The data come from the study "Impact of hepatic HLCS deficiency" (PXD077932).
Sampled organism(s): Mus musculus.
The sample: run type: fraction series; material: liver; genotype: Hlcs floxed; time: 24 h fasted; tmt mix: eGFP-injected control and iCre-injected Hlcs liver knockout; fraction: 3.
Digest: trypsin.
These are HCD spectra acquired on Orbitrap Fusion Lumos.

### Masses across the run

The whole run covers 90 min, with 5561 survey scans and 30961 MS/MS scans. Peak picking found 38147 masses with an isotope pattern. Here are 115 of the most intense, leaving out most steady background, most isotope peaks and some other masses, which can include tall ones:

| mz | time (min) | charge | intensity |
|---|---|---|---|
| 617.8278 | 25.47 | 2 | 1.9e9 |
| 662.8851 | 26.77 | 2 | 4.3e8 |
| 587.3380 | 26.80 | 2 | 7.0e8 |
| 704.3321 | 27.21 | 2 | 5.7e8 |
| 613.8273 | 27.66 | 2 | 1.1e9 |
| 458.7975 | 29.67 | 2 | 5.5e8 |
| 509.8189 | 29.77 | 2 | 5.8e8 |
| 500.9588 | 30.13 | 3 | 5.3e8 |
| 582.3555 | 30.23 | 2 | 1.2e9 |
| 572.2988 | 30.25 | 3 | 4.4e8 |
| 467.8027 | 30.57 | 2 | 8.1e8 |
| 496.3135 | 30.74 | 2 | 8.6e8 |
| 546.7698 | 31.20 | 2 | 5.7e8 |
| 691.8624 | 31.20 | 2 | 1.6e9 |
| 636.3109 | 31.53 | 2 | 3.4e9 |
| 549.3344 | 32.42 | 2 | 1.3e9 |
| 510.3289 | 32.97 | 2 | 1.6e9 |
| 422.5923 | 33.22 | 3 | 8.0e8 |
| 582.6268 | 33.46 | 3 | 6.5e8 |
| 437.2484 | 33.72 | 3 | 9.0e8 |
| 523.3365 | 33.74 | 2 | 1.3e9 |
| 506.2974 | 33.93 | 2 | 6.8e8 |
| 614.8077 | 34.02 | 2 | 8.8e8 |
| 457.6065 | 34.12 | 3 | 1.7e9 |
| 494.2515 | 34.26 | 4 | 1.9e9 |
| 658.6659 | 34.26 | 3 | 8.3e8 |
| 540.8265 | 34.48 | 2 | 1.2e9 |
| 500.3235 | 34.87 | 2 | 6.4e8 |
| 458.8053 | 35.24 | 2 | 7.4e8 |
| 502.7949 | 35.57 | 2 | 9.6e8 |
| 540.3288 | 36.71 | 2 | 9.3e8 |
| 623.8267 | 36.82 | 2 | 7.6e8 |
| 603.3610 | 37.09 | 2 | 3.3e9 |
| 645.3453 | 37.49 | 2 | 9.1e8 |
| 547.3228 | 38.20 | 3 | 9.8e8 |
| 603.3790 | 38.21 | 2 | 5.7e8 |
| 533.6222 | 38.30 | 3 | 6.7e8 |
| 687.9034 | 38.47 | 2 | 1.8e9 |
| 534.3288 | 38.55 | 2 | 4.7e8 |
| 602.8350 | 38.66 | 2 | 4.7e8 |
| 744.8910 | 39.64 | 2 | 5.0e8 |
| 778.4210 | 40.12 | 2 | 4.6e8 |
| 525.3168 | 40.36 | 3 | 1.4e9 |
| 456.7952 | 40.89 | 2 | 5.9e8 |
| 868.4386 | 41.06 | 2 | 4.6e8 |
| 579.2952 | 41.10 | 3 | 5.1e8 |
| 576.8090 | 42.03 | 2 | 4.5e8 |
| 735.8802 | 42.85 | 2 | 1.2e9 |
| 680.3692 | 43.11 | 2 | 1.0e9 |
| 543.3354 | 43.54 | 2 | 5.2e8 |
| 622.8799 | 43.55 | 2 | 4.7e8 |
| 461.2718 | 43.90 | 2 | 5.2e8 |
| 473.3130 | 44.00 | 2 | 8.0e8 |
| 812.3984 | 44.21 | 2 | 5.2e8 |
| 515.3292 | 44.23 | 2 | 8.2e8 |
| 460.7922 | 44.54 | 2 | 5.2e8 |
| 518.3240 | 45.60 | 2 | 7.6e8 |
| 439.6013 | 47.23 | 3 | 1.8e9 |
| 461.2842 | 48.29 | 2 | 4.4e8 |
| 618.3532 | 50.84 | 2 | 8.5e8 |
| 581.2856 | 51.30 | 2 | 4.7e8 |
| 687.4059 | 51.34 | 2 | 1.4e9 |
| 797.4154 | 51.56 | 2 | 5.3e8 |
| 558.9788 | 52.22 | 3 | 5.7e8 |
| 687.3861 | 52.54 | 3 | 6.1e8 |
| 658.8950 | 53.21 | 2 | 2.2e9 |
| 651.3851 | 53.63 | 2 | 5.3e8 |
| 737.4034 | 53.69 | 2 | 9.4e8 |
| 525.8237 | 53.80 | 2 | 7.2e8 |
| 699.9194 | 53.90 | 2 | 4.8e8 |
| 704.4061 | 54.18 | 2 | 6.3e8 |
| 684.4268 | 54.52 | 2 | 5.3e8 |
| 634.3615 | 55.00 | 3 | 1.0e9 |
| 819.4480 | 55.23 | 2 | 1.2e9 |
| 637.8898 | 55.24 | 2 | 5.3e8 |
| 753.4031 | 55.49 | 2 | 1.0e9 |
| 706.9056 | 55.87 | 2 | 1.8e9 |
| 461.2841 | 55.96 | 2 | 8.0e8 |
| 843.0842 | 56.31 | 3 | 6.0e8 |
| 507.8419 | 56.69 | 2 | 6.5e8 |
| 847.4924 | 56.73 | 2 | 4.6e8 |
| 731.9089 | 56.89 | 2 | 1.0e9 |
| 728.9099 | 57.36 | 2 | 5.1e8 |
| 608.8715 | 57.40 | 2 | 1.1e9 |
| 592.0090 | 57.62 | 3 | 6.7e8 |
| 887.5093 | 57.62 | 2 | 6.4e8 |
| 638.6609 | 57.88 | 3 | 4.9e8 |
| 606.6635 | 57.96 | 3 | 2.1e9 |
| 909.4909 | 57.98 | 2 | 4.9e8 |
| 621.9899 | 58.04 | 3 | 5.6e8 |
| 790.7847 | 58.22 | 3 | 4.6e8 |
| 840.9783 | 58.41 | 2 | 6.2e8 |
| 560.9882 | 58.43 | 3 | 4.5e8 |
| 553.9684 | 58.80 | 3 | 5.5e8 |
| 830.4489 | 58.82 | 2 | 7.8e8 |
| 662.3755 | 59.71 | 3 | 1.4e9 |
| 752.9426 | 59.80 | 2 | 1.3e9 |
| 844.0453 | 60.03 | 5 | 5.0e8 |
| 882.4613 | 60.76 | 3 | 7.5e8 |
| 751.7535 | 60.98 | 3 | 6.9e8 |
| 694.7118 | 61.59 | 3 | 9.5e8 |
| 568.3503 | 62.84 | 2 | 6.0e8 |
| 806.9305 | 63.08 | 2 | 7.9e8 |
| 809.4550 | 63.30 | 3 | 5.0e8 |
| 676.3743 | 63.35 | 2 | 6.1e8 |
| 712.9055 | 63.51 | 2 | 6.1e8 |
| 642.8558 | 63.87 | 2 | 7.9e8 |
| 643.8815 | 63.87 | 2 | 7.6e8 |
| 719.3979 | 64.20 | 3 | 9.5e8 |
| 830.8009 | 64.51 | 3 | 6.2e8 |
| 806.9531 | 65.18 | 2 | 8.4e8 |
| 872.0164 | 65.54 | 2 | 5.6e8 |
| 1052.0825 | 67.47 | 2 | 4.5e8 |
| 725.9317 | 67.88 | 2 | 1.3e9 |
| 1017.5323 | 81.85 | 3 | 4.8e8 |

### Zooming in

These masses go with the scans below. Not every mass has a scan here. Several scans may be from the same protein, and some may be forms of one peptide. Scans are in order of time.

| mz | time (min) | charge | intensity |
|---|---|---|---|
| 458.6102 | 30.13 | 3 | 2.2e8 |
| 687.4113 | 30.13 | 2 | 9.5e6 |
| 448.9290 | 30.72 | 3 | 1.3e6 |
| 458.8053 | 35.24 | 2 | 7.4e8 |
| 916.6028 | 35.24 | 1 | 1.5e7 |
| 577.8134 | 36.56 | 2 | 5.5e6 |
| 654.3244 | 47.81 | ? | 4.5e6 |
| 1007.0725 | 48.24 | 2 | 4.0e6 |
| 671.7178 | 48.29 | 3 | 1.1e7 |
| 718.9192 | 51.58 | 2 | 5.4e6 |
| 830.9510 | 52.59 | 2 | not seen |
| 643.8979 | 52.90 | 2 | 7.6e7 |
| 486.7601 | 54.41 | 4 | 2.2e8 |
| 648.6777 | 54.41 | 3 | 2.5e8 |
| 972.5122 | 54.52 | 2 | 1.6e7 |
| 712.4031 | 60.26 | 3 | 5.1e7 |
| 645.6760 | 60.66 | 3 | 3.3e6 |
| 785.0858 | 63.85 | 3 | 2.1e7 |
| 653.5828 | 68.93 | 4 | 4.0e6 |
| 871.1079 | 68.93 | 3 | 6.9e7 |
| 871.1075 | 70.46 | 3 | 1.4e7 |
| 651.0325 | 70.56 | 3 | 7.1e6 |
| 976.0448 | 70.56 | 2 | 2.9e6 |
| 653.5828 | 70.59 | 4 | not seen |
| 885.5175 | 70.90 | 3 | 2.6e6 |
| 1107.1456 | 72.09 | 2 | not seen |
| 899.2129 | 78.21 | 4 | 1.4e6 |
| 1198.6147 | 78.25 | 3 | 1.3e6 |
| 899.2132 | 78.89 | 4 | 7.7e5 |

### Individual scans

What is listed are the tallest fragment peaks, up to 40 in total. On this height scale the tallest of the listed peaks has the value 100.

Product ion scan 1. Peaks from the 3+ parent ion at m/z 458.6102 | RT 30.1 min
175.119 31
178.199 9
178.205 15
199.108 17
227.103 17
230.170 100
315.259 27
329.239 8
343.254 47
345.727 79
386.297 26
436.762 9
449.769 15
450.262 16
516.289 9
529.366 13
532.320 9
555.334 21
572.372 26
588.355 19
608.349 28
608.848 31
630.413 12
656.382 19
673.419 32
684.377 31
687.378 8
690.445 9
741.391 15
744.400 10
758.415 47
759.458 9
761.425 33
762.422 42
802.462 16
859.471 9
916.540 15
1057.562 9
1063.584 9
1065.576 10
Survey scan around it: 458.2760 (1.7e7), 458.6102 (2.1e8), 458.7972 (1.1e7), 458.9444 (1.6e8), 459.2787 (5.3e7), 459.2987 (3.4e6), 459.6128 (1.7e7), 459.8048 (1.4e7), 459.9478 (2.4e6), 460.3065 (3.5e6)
Assignment: (tmt)-LDPETGK(tmt)R
Confidence: almost certain
Fragment matches:
230.170,cleaved tag
345.727,y4(2+)
343.254,b1
673.419,y4-NH3
175.119,y1
684.377,b4
315.259,a1
572.372,y3-NH3
555.334,b3
656.382,a4
227.103,internal PE
199.108,internal PE-CO
802.462,y5-NH3
450.262,y6-NH3(2+)
449.769,y6-H2O(2+)
916.540,y6
516.289,y7(2+)
690.445,y4

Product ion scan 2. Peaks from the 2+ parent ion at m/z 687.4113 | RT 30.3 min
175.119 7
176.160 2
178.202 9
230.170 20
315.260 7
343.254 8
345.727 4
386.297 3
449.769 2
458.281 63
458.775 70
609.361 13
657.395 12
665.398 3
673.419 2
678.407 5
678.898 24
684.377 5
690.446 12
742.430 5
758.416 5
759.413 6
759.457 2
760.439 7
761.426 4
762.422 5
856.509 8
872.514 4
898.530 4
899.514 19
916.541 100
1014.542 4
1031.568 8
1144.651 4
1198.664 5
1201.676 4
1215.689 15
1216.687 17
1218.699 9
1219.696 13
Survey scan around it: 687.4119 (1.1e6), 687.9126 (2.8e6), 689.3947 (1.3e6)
The same neutral mass as scan 1, at another charge and at about the same time. The peaks in common include scan 1's b1, b4, y1, y4, y4(2+) and y6.
Assignment: (tmt)-LDPETGK(tmt)R
Confidence: almost certain
Fragment matches:
916.541,y6
458.775,y6(2+)
458.281,b2
678.898,precursor-NH3(2+)
230.170,cleaved tag
899.514,y6-NH3
690.446,y4
343.254,b1
1031.568,y7
315.260,a1
175.119,y1
678.407,precursor-H2O(2+)
742.430,internal PETGK(tmt)
684.377,b4
898.530,y6-H2O
345.727,y4(2+)
1014.542,y7-NH3
449.769,y6-H2O(2+)
673.419,y4-NH3

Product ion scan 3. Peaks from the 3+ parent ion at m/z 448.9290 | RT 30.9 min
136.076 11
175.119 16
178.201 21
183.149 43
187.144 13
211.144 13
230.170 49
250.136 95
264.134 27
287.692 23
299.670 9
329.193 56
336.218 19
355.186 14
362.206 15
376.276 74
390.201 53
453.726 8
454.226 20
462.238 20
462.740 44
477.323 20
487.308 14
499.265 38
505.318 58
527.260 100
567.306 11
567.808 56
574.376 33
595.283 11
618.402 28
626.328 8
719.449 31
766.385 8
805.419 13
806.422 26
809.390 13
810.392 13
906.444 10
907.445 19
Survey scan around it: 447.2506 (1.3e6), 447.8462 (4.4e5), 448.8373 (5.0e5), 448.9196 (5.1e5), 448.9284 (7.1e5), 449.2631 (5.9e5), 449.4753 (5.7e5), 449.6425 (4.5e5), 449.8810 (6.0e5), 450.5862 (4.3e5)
Assignment: (tmt)-C(cam)HVTIEK(tmt)
Confidence: almost certain
Fragment matches:
527.260,b2
376.276,y1
505.318,y2
390.201,b1
230.170,cleaved tag
499.265,a2
719.449,y4
618.402,y3
264.134,b2(2+)
362.206,a1
487.308,y2-H2O
355.186,b4-H2O(2+)
626.328,b3

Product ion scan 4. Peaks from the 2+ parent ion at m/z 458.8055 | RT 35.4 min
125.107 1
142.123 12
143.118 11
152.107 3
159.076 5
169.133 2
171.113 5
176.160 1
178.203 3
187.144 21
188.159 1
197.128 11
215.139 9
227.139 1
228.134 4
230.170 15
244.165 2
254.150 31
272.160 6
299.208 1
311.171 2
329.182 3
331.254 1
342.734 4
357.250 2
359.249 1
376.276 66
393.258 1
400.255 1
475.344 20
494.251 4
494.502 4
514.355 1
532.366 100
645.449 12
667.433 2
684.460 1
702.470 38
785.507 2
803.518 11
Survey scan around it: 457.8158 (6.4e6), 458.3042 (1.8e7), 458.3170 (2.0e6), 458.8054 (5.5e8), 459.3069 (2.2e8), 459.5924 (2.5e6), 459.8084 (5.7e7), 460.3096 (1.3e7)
Assignment: ITGLGVK(tmt)
Confidence: almost certain
Fragment matches:
532.366,y3
376.276,y1
702.470,y5
254.150,b3-H2O
187.144,a2
475.344,y2
230.170,cleaved tag
645.449,y4
197.128,b2-H2O
803.518,y6
143.118,internal GL-CO
215.139,b2
272.160,b3
171.113,internal GL
159.076,internal TG
228.134,internal GLG
329.182,internal TGLG
244.165,a3
785.507,y6-H2O
514.355,y3-H2O
359.249,y1-NH3
393.258,y6-H2O(2+)

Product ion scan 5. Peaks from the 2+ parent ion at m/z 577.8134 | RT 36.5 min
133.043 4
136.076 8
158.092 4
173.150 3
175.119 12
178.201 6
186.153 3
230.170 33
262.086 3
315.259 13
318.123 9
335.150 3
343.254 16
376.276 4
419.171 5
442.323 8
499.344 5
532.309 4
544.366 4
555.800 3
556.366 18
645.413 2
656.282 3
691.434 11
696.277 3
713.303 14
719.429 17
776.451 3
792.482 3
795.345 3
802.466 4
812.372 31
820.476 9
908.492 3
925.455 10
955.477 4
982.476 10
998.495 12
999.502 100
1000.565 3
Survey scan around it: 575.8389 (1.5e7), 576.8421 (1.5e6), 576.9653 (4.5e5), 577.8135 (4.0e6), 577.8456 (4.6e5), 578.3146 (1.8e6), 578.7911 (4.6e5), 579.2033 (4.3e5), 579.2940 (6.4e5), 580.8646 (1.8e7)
Assignment: (tmt)-IVGGYTC(cam)R
Confidence: almost certain
Fragment matches:
230.170,cleaved tag
812.372,y7
556.366,b4
719.429,b5
343.254,b1
713.303,y6
315.259,a1
175.119,y1
691.434,a5
318.123,y2-NH3
820.476,b6
442.323,b2
136.076,imm Y
419.171,y3-NH3
499.344,b3
133.043,imm C(cam)
158.092,y1-NH3
802.466,b6-H2O
792.482,a6
795.345,y7-NH3
262.086,internal TC(cam)
656.282,y5
696.277,y6-NH3
335.150,y2

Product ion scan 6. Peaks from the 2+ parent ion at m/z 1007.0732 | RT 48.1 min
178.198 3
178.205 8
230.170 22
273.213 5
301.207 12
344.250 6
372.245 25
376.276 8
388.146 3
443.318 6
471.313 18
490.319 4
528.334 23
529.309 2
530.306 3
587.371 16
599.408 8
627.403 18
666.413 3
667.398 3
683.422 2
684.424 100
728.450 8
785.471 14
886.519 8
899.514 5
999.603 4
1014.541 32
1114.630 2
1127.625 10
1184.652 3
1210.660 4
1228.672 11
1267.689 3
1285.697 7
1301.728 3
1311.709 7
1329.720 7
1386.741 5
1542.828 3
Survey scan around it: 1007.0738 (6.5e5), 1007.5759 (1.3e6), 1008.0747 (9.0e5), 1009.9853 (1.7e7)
Assignment: (tmt)-AAVGVTGNDITTPPNK(tmt)
Confidence: almost certain
Fragment matches:
684.424,y4
1014.541,b9
372.245,b2
528.334,b4
230.170,cleaved tag
471.313,b3
627.403,b5
587.371,y3
785.471,b7
301.207,b1
1228.672,b11
1127.625,b10
728.450,b6
376.276,y1
599.408,a5
886.519,y6
1311.709,b12-H2O
1329.720,b12
1285.697,y10
344.250,a2
443.318,a3
899.514,b8
273.213,a1
1386.741,y11
999.603,y7
490.319,y2
1210.660,b11-H2O
388.146,internal TGND
666.413,y4-H2O
667.398,y4-NH3
1267.689,y10-H2O
1542.828,y13
1301.728,a12
1114.630,y8

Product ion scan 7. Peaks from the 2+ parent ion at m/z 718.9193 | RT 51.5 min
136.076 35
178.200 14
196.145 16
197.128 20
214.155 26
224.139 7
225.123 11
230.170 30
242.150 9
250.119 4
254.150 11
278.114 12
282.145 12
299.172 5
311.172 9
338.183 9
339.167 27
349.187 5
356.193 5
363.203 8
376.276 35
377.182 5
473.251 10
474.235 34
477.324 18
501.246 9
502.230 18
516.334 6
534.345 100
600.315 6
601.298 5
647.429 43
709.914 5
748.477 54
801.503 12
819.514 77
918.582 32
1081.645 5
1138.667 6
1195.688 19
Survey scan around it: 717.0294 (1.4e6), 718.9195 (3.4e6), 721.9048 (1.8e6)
Assignment: QLGGYVATIGTK(tmt)
Confidence: almost certain
Fragment matches:
534.345,y3
819.514,y6
748.477,y5
647.429,y4
136.076,imm Y
376.276,y1
918.582,y7
230.170,cleaved tag
339.167,b4-NH3
214.155,a2
1195.688,y10
477.324,y2
502.230,b5-NH3
801.503,y6-H2O
278.114,internal GGY
282.145,b3-NH3
225.123,b2-NH3
242.150,b2
338.183,b4-H2O
501.246,b5-H2O
224.139,b2-H2O
1138.667,y9
516.334,y3-H2O
600.315,b6-H2O
709.914,precursor-H2O(2+)
601.298,b6-NH3
377.182,internal GGYV
299.172,b3
1081.645,y8
356.193,b4

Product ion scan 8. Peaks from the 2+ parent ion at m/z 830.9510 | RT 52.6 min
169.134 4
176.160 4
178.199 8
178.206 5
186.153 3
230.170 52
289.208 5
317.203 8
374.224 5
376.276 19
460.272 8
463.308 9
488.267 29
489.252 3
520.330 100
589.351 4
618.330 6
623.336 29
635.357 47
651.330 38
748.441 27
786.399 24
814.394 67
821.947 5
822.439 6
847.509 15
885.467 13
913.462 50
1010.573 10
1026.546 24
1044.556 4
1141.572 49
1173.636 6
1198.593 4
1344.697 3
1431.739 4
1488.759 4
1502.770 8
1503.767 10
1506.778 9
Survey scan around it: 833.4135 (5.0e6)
Assignment: (tmt)-SGNYYVLN(deam)GSK(tmt)
Confidence: almost certain
Fragment matches:
520.330,y3
814.394,b5
230.170,cleaved tag
913.462,b6
1141.572,b8
635.357,y4
651.330,b4
623.336,a4
488.267,b3
748.441,y5
786.399,a5
1026.546,b7
376.276,y1
847.509,y6
885.467,a6
1010.573,y7
463.308,y2
460.272,a3
317.203,b1
618.330,y4-NH3
822.439,precursor-NH3(2+)
1173.636,y8
374.224,b2
289.208,a1
821.947,precursor-H2O(2+)
1198.593,b9
1344.697,y10

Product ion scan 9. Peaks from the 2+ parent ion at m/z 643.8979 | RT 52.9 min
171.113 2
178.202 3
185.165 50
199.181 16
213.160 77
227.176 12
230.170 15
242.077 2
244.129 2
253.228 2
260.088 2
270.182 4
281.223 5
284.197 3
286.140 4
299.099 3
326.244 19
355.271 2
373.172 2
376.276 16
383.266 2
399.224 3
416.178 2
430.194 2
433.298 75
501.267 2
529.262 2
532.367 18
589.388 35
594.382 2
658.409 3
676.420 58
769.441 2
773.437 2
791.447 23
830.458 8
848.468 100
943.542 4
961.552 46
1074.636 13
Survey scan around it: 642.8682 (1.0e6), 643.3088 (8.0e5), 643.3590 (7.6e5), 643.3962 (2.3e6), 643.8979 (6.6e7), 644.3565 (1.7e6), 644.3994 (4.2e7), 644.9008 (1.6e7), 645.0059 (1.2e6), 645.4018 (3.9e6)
Assignment: VIILGDSGVGK(tmt)
Confidence: almost certain
Fragment matches:
848.468,y7
213.160,b2
433.298,y2
676.420,y5
185.165,a2
961.552,y8
589.388,y4
791.447,y6
326.244,b3
532.367,y3
199.181,internal II-CO
376.276,y1
230.170,cleaved tag
1074.636,y9
227.176,internal II
830.458,y7-H2O
286.140,internal LGD
943.542,y8-H2O
399.224,internal ILGD
284.197,internal ILG
658.409,y5-H2O
260.088,internal GDS
773.437,y6-H2O
373.172,internal LGDS
171.113,internal LG
244.129,internal SGV
242.077,internal GDS-H2O

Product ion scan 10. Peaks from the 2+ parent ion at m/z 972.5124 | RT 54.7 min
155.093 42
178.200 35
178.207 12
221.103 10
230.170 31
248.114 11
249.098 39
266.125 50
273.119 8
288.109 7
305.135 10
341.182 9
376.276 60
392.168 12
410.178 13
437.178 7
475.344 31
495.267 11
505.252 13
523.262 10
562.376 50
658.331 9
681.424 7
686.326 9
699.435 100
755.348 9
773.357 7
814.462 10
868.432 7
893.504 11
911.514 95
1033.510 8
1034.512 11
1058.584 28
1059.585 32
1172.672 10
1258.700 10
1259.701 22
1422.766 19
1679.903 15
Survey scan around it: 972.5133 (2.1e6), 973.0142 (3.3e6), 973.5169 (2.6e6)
Assignment: HQGSLYSLFPDHSVK(tmt)
Confidence: almost certain
Fragment matches:
699.435,y4
911.514,y6
376.276,y1
266.125,b2
562.376,y3
249.098,b2-NH3
1059.585,y7 M+1
230.170,cleaved tag
475.344,y2
1058.584,y7
505.252,b5-H2O
410.178,b4
392.168,b4-H2O
893.504,y6-H2O
248.114,b2-H2O
495.267,a5
1034.512,b9 M+1
814.462,y5
523.262,b5
1258.700,y9
305.135,b3-H2O
658.331,a6
755.348,b7-H2O
686.326,b6
273.119,internal QGS
1033.510,b9
868.432,b8-H2O
681.424,y4-H2O
437.178,internal PDHS
773.357,b7

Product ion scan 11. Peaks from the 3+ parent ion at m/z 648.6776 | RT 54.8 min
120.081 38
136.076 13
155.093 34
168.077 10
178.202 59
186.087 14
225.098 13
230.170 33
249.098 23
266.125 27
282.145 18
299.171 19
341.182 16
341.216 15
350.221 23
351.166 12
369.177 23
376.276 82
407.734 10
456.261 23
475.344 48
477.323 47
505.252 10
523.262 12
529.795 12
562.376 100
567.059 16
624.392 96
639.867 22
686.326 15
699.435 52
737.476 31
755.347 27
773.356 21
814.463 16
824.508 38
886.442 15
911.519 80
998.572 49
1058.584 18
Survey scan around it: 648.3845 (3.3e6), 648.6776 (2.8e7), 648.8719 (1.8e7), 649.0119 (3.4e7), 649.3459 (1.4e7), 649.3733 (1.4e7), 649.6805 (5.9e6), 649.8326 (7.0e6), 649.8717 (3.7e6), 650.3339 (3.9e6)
Same neutral mass as scan 10, in a different charge state and at about the same time. Recurring here: scan 10's b7, y1, y2, y3, y4, y5, y6 and y7.
Assignment: HQGSLYSLFPDHSVK(tmt)
Confidence: almost certain
Fragment matches:
562.376,y3
376.276,y1
911.519,y6
699.435,y4
475.344,y2
120.081,imm F
230.170,cleaved tag
266.125,b2
755.347,b7-H2O
350.221,y4(2+)
456.261,y6(2+)
249.098,b2-NH3
773.356,b7
1058.584,y7
814.463,y5
686.326,b6
341.216,y4-H2O(2+)
886.442,b8
186.087,internal QG
136.076,imm Y
225.098,internal HS
523.262,b5
529.795,y7(2+)
505.252,b5-H2O
407.734,y5(2+)

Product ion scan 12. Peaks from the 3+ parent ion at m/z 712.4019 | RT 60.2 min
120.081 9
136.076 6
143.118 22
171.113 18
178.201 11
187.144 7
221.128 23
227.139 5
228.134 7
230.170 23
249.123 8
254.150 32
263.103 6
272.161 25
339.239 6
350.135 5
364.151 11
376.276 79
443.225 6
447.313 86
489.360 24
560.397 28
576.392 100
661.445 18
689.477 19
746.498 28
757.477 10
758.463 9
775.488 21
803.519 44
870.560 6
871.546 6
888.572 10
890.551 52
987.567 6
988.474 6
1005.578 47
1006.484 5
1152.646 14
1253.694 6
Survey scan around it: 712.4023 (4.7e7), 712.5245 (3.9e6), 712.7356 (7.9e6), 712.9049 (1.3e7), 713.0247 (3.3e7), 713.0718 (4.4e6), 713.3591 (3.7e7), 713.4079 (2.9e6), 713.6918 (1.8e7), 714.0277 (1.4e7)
Assignment: IGTIYEGASNIQLNTIAK(tmt)
Confidence: almost certain
Fragment matches:
447.313,y2
376.276,y1
254.150,b3-H2O
560.397,y3
272.161,b3
230.170,cleaved tag
143.118,a2
775.488,y5
661.445,y4
171.113,b2
888.572,y6
757.477,y5-H2O
758.463,y5-NH3
228.134,internal NI
871.546,y6-NH3
988.474,b10-H2O
443.225,internal SNIQ
136.076,imm Y
870.560,y6-H2O
1006.484,b10
350.135,internal YEG

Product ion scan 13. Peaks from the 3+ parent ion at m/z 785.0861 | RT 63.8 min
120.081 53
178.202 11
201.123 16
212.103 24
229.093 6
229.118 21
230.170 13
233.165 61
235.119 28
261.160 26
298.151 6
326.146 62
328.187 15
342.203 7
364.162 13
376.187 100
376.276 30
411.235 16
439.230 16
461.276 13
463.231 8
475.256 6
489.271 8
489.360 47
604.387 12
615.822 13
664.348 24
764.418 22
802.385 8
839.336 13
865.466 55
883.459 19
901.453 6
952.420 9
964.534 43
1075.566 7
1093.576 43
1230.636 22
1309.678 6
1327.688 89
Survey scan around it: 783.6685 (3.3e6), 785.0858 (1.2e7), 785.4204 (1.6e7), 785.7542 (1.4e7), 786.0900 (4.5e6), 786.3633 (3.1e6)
Assignment: FIDLVPNNLPHEVTC(cam)DIK(tmt)
Confidence: almost certain
Fragment matches:
376.187,b3
1327.688,y9
326.146,internal PNN
233.165,a2
865.466,y5
120.081,imm F
489.360,y2
964.534,y6
1093.576,y7
376.276,y1
235.119,internal PH
261.160,b2
664.348,y9(2+)
212.103,internal PN
1230.636,y8
764.418,y4
229.118,internal ID
883.459,y13(2+)
201.123,internal VT
439.230,internal PNNL
328.187,internal DLV
364.162,internal PHE
230.170,cleaved tag
461.276,a4
615.822,y8(2+)
604.387,y3
489.271,b4
463.231,internal PHEV
1075.566,y7-H2O
342.203,internal IDL
1309.678,y9-H2O
229.093,internal NN

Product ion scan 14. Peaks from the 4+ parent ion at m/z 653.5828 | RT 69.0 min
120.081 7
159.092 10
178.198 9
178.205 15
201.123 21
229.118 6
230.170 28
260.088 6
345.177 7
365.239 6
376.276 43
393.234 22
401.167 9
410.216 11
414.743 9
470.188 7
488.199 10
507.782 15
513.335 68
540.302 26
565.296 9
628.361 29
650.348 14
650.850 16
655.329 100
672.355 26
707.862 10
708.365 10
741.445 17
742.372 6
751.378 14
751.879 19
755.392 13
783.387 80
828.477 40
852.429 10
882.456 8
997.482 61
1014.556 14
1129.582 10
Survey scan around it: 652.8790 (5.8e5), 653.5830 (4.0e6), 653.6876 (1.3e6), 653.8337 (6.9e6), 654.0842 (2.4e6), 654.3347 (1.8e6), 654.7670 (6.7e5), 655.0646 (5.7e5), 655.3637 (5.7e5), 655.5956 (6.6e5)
Assignment: (tmt)-YFDQVDISN(deam)GLDWSLDHK(tmt)
Confidence: almost certain
Fragment matches:
655.329,b3
783.387,b4
513.335,y2
997.482,b6
376.276,y1
828.477,y5
628.361,y3
230.170,cleaved tag
540.302,b2
393.234,b1
201.123,internal IS
751.879,y11(2+) M+1
741.445,y4
650.850,y9(2+) M+1
507.782,y6(2+)
1014.556,y6
650.348,y9(2+)
751.378,y11(2+)
755.392,a4
708.365,y10(2+) M+1
1129.582,y7
159.092,imm W
707.862,y10(2+)
565.296,y7(2+)
401.167,internal N(deam)GLD
414.743,y5(2+)
882.456,b5
120.081,imm F
365.239,a1
742.372,y11-H2O(2+)
260.088,internal SN(deam)G
229.118,internal DI

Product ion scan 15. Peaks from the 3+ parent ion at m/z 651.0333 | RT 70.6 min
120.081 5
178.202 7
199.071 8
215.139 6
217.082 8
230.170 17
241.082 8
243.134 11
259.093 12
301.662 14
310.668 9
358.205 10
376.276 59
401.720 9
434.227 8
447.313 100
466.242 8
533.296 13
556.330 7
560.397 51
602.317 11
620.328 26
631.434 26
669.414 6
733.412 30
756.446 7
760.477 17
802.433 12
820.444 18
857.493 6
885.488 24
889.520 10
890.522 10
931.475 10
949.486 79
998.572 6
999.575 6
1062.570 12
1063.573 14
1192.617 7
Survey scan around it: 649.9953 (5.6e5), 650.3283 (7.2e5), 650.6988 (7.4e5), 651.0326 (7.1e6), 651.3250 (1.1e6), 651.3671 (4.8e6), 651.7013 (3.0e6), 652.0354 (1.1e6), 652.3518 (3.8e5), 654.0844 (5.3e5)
Assignment: (tmt)-GM(ox)VSLSEIEEALAK(tmt)
Confidence: almost certain
Fragment matches:
447.313,y2
949.486,b7
376.276,y1
560.397,y3
733.412,b5
631.434,y4
620.328,b4
885.488,b7-CH4SO
820.444,b6
760.477,y5
230.170,cleaved tag
1063.573,b8 M+1
533.296,b3
802.433,b6-H2O
259.093,internal EE
1062.570,b8
243.134,internal EI
602.317,b4-H2O
890.522,y6 M+1
889.520,y6
931.475,b7-H2O
199.071,internal SE-H2O
241.082,internal EE-H2O
434.227,b2
217.082,internal SE
756.446,b6-CH4SO
556.330,b4-CH4SO
999.575,b8-CH4SO M+1
669.414,b5-CH4SO
998.572,b8-CH4SO
215.139,internal EI-CO

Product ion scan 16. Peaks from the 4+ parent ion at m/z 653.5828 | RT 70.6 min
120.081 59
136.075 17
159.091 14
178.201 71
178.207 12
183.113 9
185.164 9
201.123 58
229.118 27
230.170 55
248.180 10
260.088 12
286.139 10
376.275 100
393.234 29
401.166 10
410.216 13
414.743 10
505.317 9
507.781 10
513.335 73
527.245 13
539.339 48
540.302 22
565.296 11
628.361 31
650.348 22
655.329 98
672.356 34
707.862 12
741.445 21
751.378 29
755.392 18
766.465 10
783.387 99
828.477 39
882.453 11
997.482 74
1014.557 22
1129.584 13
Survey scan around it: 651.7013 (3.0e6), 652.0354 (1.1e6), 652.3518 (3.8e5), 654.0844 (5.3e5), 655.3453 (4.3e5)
The same precursor as scan 14, but 2 min later. Recurring here: scan 14's y5(2+), y6, y6(2+), y7, y7(2+), y9(2+), y10(2+) and y11(2+).
Assignment: (tmt)-YFDQVDISN(deam)GLDWSLDHK(tmt)
Confidence: almost certain
Fragment matches:
376.275,y1
783.387,b4
655.329,b3
997.482,b6
513.335,y2
120.081,imm F
201.123,internal IS
230.170,cleaved tag
828.477,y5
628.361,y3
393.234,b1
751.378,y11(2+)
229.118,internal DI
650.348,y9(2+)
540.302,b2
1014.557,y6
741.445,y4
755.392,a4
136.075,imm Y
159.091,imm W
1129.584,y7
260.088,internal SN(deam)G
707.862,y10(2+)
565.296,y7(2+)
882.453,b5
507.781,y6(2+)
401.166,internal N(deam)GLD
286.139,internal N(deam)GL
414.743,y5(2+)
183.113,internal IS-H2O

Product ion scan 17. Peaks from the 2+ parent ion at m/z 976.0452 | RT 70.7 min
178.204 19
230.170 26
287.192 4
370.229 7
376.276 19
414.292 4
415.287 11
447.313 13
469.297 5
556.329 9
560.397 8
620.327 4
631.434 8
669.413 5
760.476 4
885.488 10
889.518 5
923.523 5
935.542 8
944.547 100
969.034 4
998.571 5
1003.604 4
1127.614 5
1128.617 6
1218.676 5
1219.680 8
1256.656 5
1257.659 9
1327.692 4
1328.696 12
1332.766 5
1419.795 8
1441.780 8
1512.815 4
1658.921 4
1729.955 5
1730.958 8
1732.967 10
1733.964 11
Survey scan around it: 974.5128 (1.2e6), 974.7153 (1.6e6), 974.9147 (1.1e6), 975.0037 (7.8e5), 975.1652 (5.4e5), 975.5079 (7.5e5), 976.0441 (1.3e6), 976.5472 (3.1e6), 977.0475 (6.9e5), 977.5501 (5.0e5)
The same neutral mass as scan 15, in a different charge state and at about the same time. Recurring here: that scan's b4, y1, y2, y3, y4, y5 and y6.
Assignment: (tmt)-GM(ox)VSLSEIEEALAK(tmt)
Confidence: almost certain
Fragment matches:
230.170,cleaved tag
376.276,y1
447.313,y2
885.488,b7-CH4SO
556.329,b4-CH4SO
631.434,y4
560.397,y3
370.229,b2-CH4SO
1128.617,b9-CH4SO M+1
889.518,y6
469.297,b3-CH4SO
669.413,b5-CH4SO
1218.676,y9
998.571,b8-CH4SO
1127.614,b9-CH4SO
1256.656,b10-CH4SO
760.476,y5
1327.692,b11-CH4SO
287.192,b1
620.327,b4

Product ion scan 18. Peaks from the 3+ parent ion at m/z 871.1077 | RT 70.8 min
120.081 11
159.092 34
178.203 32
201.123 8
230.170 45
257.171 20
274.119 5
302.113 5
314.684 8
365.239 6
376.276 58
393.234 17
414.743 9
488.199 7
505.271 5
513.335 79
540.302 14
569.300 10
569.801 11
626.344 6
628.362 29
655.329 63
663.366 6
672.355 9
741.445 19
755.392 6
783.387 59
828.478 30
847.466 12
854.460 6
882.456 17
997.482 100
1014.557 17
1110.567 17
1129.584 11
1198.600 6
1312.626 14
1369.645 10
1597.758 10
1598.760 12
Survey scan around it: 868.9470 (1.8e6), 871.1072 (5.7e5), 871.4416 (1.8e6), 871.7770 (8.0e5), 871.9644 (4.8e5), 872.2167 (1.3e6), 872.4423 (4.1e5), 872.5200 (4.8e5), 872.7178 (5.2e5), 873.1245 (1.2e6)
The same neutral mass as scan 14, in a different charge state, but 2 min later. Shared peaks include that scan's y1, y2, y3, y4, y5, y5(2+), y6 and y7.
Assignment: (tmt)-YFDQVDISN(deam)GLDWSLDHK(tmt)
Confidence: highly likely
Fragment matches:
997.482,b6
513.335,y2
655.329,b3
783.387,b4
376.276,y1
230.170,cleaved tag
159.092,imm W
828.478,y5
628.362,y3
257.171,y2(2+)
741.445,y4
882.456,b5
393.234,b1
1014.557,y6
1110.567,b7
1312.626,b9
540.302,b2
1598.760,b12 M+1
1129.584,y7
120.081,imm F
1597.758,b12
1369.645,b10
414.743,y5(2+)
201.123,internal IS
314.684,y3(2+)
755.392,a4
365.239,a1
854.460,a5
274.119,internal WS
302.113,internal DW

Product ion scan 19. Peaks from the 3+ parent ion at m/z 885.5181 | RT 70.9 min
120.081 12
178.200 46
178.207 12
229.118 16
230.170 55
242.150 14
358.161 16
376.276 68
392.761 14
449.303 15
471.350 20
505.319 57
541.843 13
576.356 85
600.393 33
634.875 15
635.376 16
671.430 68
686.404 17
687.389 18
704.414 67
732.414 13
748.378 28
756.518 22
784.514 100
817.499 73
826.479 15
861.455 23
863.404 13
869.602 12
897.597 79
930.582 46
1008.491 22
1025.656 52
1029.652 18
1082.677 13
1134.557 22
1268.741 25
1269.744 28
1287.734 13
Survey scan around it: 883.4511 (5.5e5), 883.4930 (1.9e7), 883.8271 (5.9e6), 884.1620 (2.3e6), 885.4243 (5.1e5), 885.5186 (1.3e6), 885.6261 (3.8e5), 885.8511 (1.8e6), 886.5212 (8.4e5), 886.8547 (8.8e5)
Assignment: K(tmt)LEALLQGGEVEEVILQAEK(tmt)
Confidence: almost certain
Fragment matches:
784.514,b5
576.356,y3
897.597,b6
817.499,y5
376.276,y1
671.430,b4
704.414,y4
505.319,y2
230.170,cleaved tag
1025.656,b7
930.582,y6
600.393,b3
1269.744,b10 M+1
1268.741,b10
756.518,a5
471.350,b2
687.389,y4-NH3
1029.652,y7
686.404,y4-H2O
635.376,b10(2+) M+1
358.161,internal EVE
229.118,internal EV
634.875,b10(2+)
449.303,b6(2+)
242.150,internal LQ
392.761,b5(2+)
541.843,b8(2+)
1287.734,y9
1082.677,b8
869.602,a6

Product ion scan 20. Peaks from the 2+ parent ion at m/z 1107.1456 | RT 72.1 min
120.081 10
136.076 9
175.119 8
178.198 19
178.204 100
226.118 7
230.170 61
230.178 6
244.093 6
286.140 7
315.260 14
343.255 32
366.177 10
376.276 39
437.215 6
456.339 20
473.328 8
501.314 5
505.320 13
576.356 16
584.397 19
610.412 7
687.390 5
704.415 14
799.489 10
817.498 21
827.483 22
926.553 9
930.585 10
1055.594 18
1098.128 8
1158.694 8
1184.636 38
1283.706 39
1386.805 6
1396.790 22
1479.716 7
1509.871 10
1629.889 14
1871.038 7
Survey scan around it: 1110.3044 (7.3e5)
Relative to scan 19, the neutral mass is about 441.26 Da lighter. Recurring here: that scan's y1, y2, y3, y4, y5 and y6. Shifted by that mass: that scan's b5 to 343.255 (b1 here), b6 to 456.339 (b2 here), b7 to 584.397 (b3 here), b10 to 827.483 (b6 here).
Assignment: (tmt)-LLQGGEVEEVILQAEK(tmt)
Confidence: almost certain
Fragment matches:
230.170,cleaved tag
1283.706,b10
376.276,y1
1184.636,b9
343.255,b1
827.483,b6
1396.790,b11
817.498,y5
456.339,b2
584.397,b3
1055.594,b8
576.356,y3
704.415,y4
315.260,a1
1629.889,y13
505.320,y2
1509.871,b12
930.585,y6
799.489,y5-H2O
926.553,b7
1158.694,y8
286.140,internal GEV
1871.038,y15
1386.805,y10
244.093,internal GGE
687.390,y4-NH3

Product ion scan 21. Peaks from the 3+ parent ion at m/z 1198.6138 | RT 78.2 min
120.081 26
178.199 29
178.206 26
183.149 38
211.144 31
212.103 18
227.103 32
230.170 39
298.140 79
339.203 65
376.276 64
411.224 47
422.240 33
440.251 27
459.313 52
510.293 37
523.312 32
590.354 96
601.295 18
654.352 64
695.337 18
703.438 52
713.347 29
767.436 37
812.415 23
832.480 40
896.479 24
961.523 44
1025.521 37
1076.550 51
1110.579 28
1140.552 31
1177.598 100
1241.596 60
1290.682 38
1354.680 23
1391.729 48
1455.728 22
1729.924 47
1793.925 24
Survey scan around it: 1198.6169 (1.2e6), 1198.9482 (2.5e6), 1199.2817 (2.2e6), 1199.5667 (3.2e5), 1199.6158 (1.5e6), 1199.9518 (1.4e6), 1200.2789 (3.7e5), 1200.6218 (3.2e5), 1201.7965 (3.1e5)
Assignment: SSQPEALVSLTNNAVAFAPLQTLTDEEIMM(ox)K(tmt)
Confidence: highly likely
Fragment matches:
1177.598,y8-CH4SO
590.354,y3-CH4SO
298.140,internal PEA
339.203,internal PLQ
376.276,y1
654.352,y3
1241.596,y8
459.313,y2-CH4SO
703.438,y4-CH4SO
1076.550,y7-CH4SO
1391.729,y10-CH4SO
411.224,internal PEAL
1729.924,y13-CH4SO
961.523,y6-CH4SO
832.480,y5-CH4SO
230.170,cleaved tag
1290.682,y9-CH4SO
510.293,internal PEALV
1025.521,y6
767.436,y4
523.312,y2
1140.552,y7
713.347,b7
440.251,internal PLQT
120.081,imm F
896.479,y5
1793.925,y13
1354.680,y9
812.415,b8
1455.728,y10
695.337,b7-H2O

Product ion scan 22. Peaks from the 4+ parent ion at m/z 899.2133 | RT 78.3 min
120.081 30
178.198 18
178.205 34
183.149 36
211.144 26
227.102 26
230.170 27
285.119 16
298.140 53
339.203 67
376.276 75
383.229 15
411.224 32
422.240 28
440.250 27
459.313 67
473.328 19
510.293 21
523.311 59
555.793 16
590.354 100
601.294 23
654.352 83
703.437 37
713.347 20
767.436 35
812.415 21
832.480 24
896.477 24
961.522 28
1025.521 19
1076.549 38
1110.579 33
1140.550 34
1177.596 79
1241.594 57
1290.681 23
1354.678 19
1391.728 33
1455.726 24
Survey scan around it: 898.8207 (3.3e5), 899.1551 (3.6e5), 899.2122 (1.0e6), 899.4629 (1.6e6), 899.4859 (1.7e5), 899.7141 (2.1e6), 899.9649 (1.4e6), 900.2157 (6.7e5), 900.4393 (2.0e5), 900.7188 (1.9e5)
The same neutral mass as scan 21, in a different charge state and at about the same time. The peaks in common include scan 21's y3, y4, y5, y6, y7, y8, y9 and y10.
Assignment: SSQPEALVSLTNNAVAFAPLQTLTDEEIMM(ox)K(tmt)
Confidence: highly likely
Fragment matches:
590.354,y3-CH4SO
654.352,y3
1177.596,y8-CH4SO
376.276,y1
459.313,y2-CH4SO
339.203,internal PLQ
523.311,y2
1241.594,y8
298.140,internal PEA
1076.549,y7-CH4SO
703.437,y4-CH4SO
767.436,y4
1140.550,y7
1391.728,y10-CH4SO
411.224,internal PEAL
120.081,imm F
961.522,y6-CH4SO
440.250,internal PLQT
230.170,cleaved tag
1455.726,y10
832.480,y5-CH4SO
896.477,y5
1290.681,y9-CH4SO
510.293,internal PEALV
812.415,b8
713.347,b7
1354.678,y9
1025.521,y6
285.119,b3-H2O

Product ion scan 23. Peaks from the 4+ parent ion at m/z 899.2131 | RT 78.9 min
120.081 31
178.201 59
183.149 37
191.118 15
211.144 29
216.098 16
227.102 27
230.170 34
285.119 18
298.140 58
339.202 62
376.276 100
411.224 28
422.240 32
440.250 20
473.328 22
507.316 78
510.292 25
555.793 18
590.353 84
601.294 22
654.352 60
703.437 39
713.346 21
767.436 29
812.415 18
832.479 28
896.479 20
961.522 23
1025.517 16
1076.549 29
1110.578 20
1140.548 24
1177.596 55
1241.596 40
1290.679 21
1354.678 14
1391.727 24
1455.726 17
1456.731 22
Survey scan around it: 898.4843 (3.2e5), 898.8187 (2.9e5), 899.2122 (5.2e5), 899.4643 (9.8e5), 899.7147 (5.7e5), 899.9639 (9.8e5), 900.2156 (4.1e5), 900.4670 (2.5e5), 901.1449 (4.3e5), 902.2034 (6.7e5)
Same precursor as scan 22. A modification may sit on another residue here, which would move the fragments between the two sites. Shared peaks include scan 22's y3, y4, y5, y6, y7, y8, y9 and y10.
Assignment: SSQPEALVSLTNNAVAFAPLQTLTDEEIM(ox)MK(tmt)
Confidence: highly likely
Fragment matches:
376.276,y1
590.353,y3-CH4SO
507.316,y2
339.202,internal PLQ
654.352,y3
298.140,internal PEA
1177.596,y8-CH4SO
1241.596,y8
703.437,y4-CH4SO
230.170,cleaved tag
120.081,imm F
767.436,y4
1076.549,y7-CH4SO
411.224,internal PEAL
832.479,y5-CH4SO
510.292,internal PEALV
1391.727,y10-CH4SO
1140.548,y7
961.522,y6-CH4SO
1456.731,y10 M+1
1290.679,y9-CH4SO
713.346,b7
896.479,y5
440.250,internal PLQT
285.119,b3-H2O
812.415,b8
1455.726,y10
1025.517,y6
1354.678,y9

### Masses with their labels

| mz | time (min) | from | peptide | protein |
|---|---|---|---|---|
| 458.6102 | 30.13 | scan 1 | (tmt)-LDPETGK(tmt)R | Rgn |
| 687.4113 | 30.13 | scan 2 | (tmt)-LDPETGK(tmt)R | Rgn |
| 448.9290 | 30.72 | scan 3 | (tmt)-C(cam)HVTIEK(tmt) | Arih1 |
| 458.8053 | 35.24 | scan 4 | ITGLGVK(tmt) | Rgn |
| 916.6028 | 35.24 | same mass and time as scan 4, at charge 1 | ITGLGVK(tmt) | Rgn |
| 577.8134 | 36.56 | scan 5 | (tmt)-IVGGYTC(cam)R | Try4 (or a close relative) |
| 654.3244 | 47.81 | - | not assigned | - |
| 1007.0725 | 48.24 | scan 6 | (tmt)-AAVGVTGNDITTPPNK(tmt) | Map4 |
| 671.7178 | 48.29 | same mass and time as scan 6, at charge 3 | (tmt)-AAVGVTGNDITTPPNK(tmt) | Map4 |
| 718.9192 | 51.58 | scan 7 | QLGGYVATIGTK(tmt) | Rgn |
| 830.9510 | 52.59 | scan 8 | (tmt)-SGNYYVLN(deam)GSK(tmt) | Acadsb |
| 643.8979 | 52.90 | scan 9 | VIILGDSGVGK(tmt) | Rab7a |
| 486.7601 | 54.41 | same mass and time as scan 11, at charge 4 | HQGSLYSLFPDHSVK(tmt) | Rgn |
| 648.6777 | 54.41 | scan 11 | HQGSLYSLFPDHSVK(tmt) | Rgn |
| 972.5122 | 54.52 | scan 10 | HQGSLYSLFPDHSVK(tmt) | Rgn |
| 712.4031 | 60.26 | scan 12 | IGTIYEGASNIQLNTIAK(tmt) | Acadsb |
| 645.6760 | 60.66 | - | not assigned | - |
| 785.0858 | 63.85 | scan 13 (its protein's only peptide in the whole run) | FIDLVPNNLPHEVTC(cam)DIK(tmt) | Cyp2c54 (rests on one peptide) |
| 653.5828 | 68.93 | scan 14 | (tmt)-YFDQVDISN(deam)GLDWSLDHK(tmt) | Rgn |
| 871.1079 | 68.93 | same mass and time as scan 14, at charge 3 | (tmt)-YFDQVDISN(deam)GLDWSLDHK(tmt) | Rgn |
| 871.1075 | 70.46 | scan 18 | (tmt)-YFDQVDISN(deam)GLDWSLDHK(tmt) | Rgn |
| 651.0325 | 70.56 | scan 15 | (tmt)-GM(ox)VSLSEIEEALAK(tmt) | Map4 |
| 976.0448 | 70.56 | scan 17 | (tmt)-GM(ox)VSLSEIEEALAK(tmt) | Map4 |
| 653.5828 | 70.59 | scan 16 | (tmt)-YFDQVDISN(deam)GLDWSLDHK(tmt) | Rgn |
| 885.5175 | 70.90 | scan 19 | K(tmt)LEALLQGGEVEEVILQAEK(tmt) | Ndufa5 |
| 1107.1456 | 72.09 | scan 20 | (tmt)-LLQGGEVEEVILQAEK(tmt) | Ndufa5 |
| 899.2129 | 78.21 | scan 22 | SSQPEALVSLTNNAVAFAPLQTLTDEEIMM(ox)K(tmt) | Acadsb |
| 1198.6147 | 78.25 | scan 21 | SSQPEALVSLTNNAVAFAPLQTLTDEEIMM(ox)K(tmt) | Acadsb |
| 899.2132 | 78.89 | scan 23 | SSQPEALVSLTNNAVAFAPLQTLTDEEIM(ox)MK(tmt) | Acadsb |

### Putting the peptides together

- Scans 1, 2, 4, 7, 10, 11, 14, 16 and 18: 5 peptides of Regucalcin (Rgn, Q64374). These scans cover residues 65-76, 130-144, 146-163, 227-234 and 284-290 of its 299 residues.
- Scans 6, 15 and 17: 2 peptides of Microtubule-associated protein 4 (Map4, P27546). These scans cover residues 378-391 and 647-662 of its 1125 residues.
- Scans 8, 12, 21, 22 and 23: 3 peptides of Short/branched chain specific acyl-CoA dehydrogenase, mitochondrial (Acadsb, Q9DBL1). These scans cover residues 35-65, 195-205 and 409-426 of its 432 residues.
- Scans 19 and 20: 2 peptides of NADH dehydrogenase [ubiquinone] 1 alpha subcomplex subunit 5 (Ndufa5, Q9CPP6). These scans cover residues 67-86 of its 116 residues.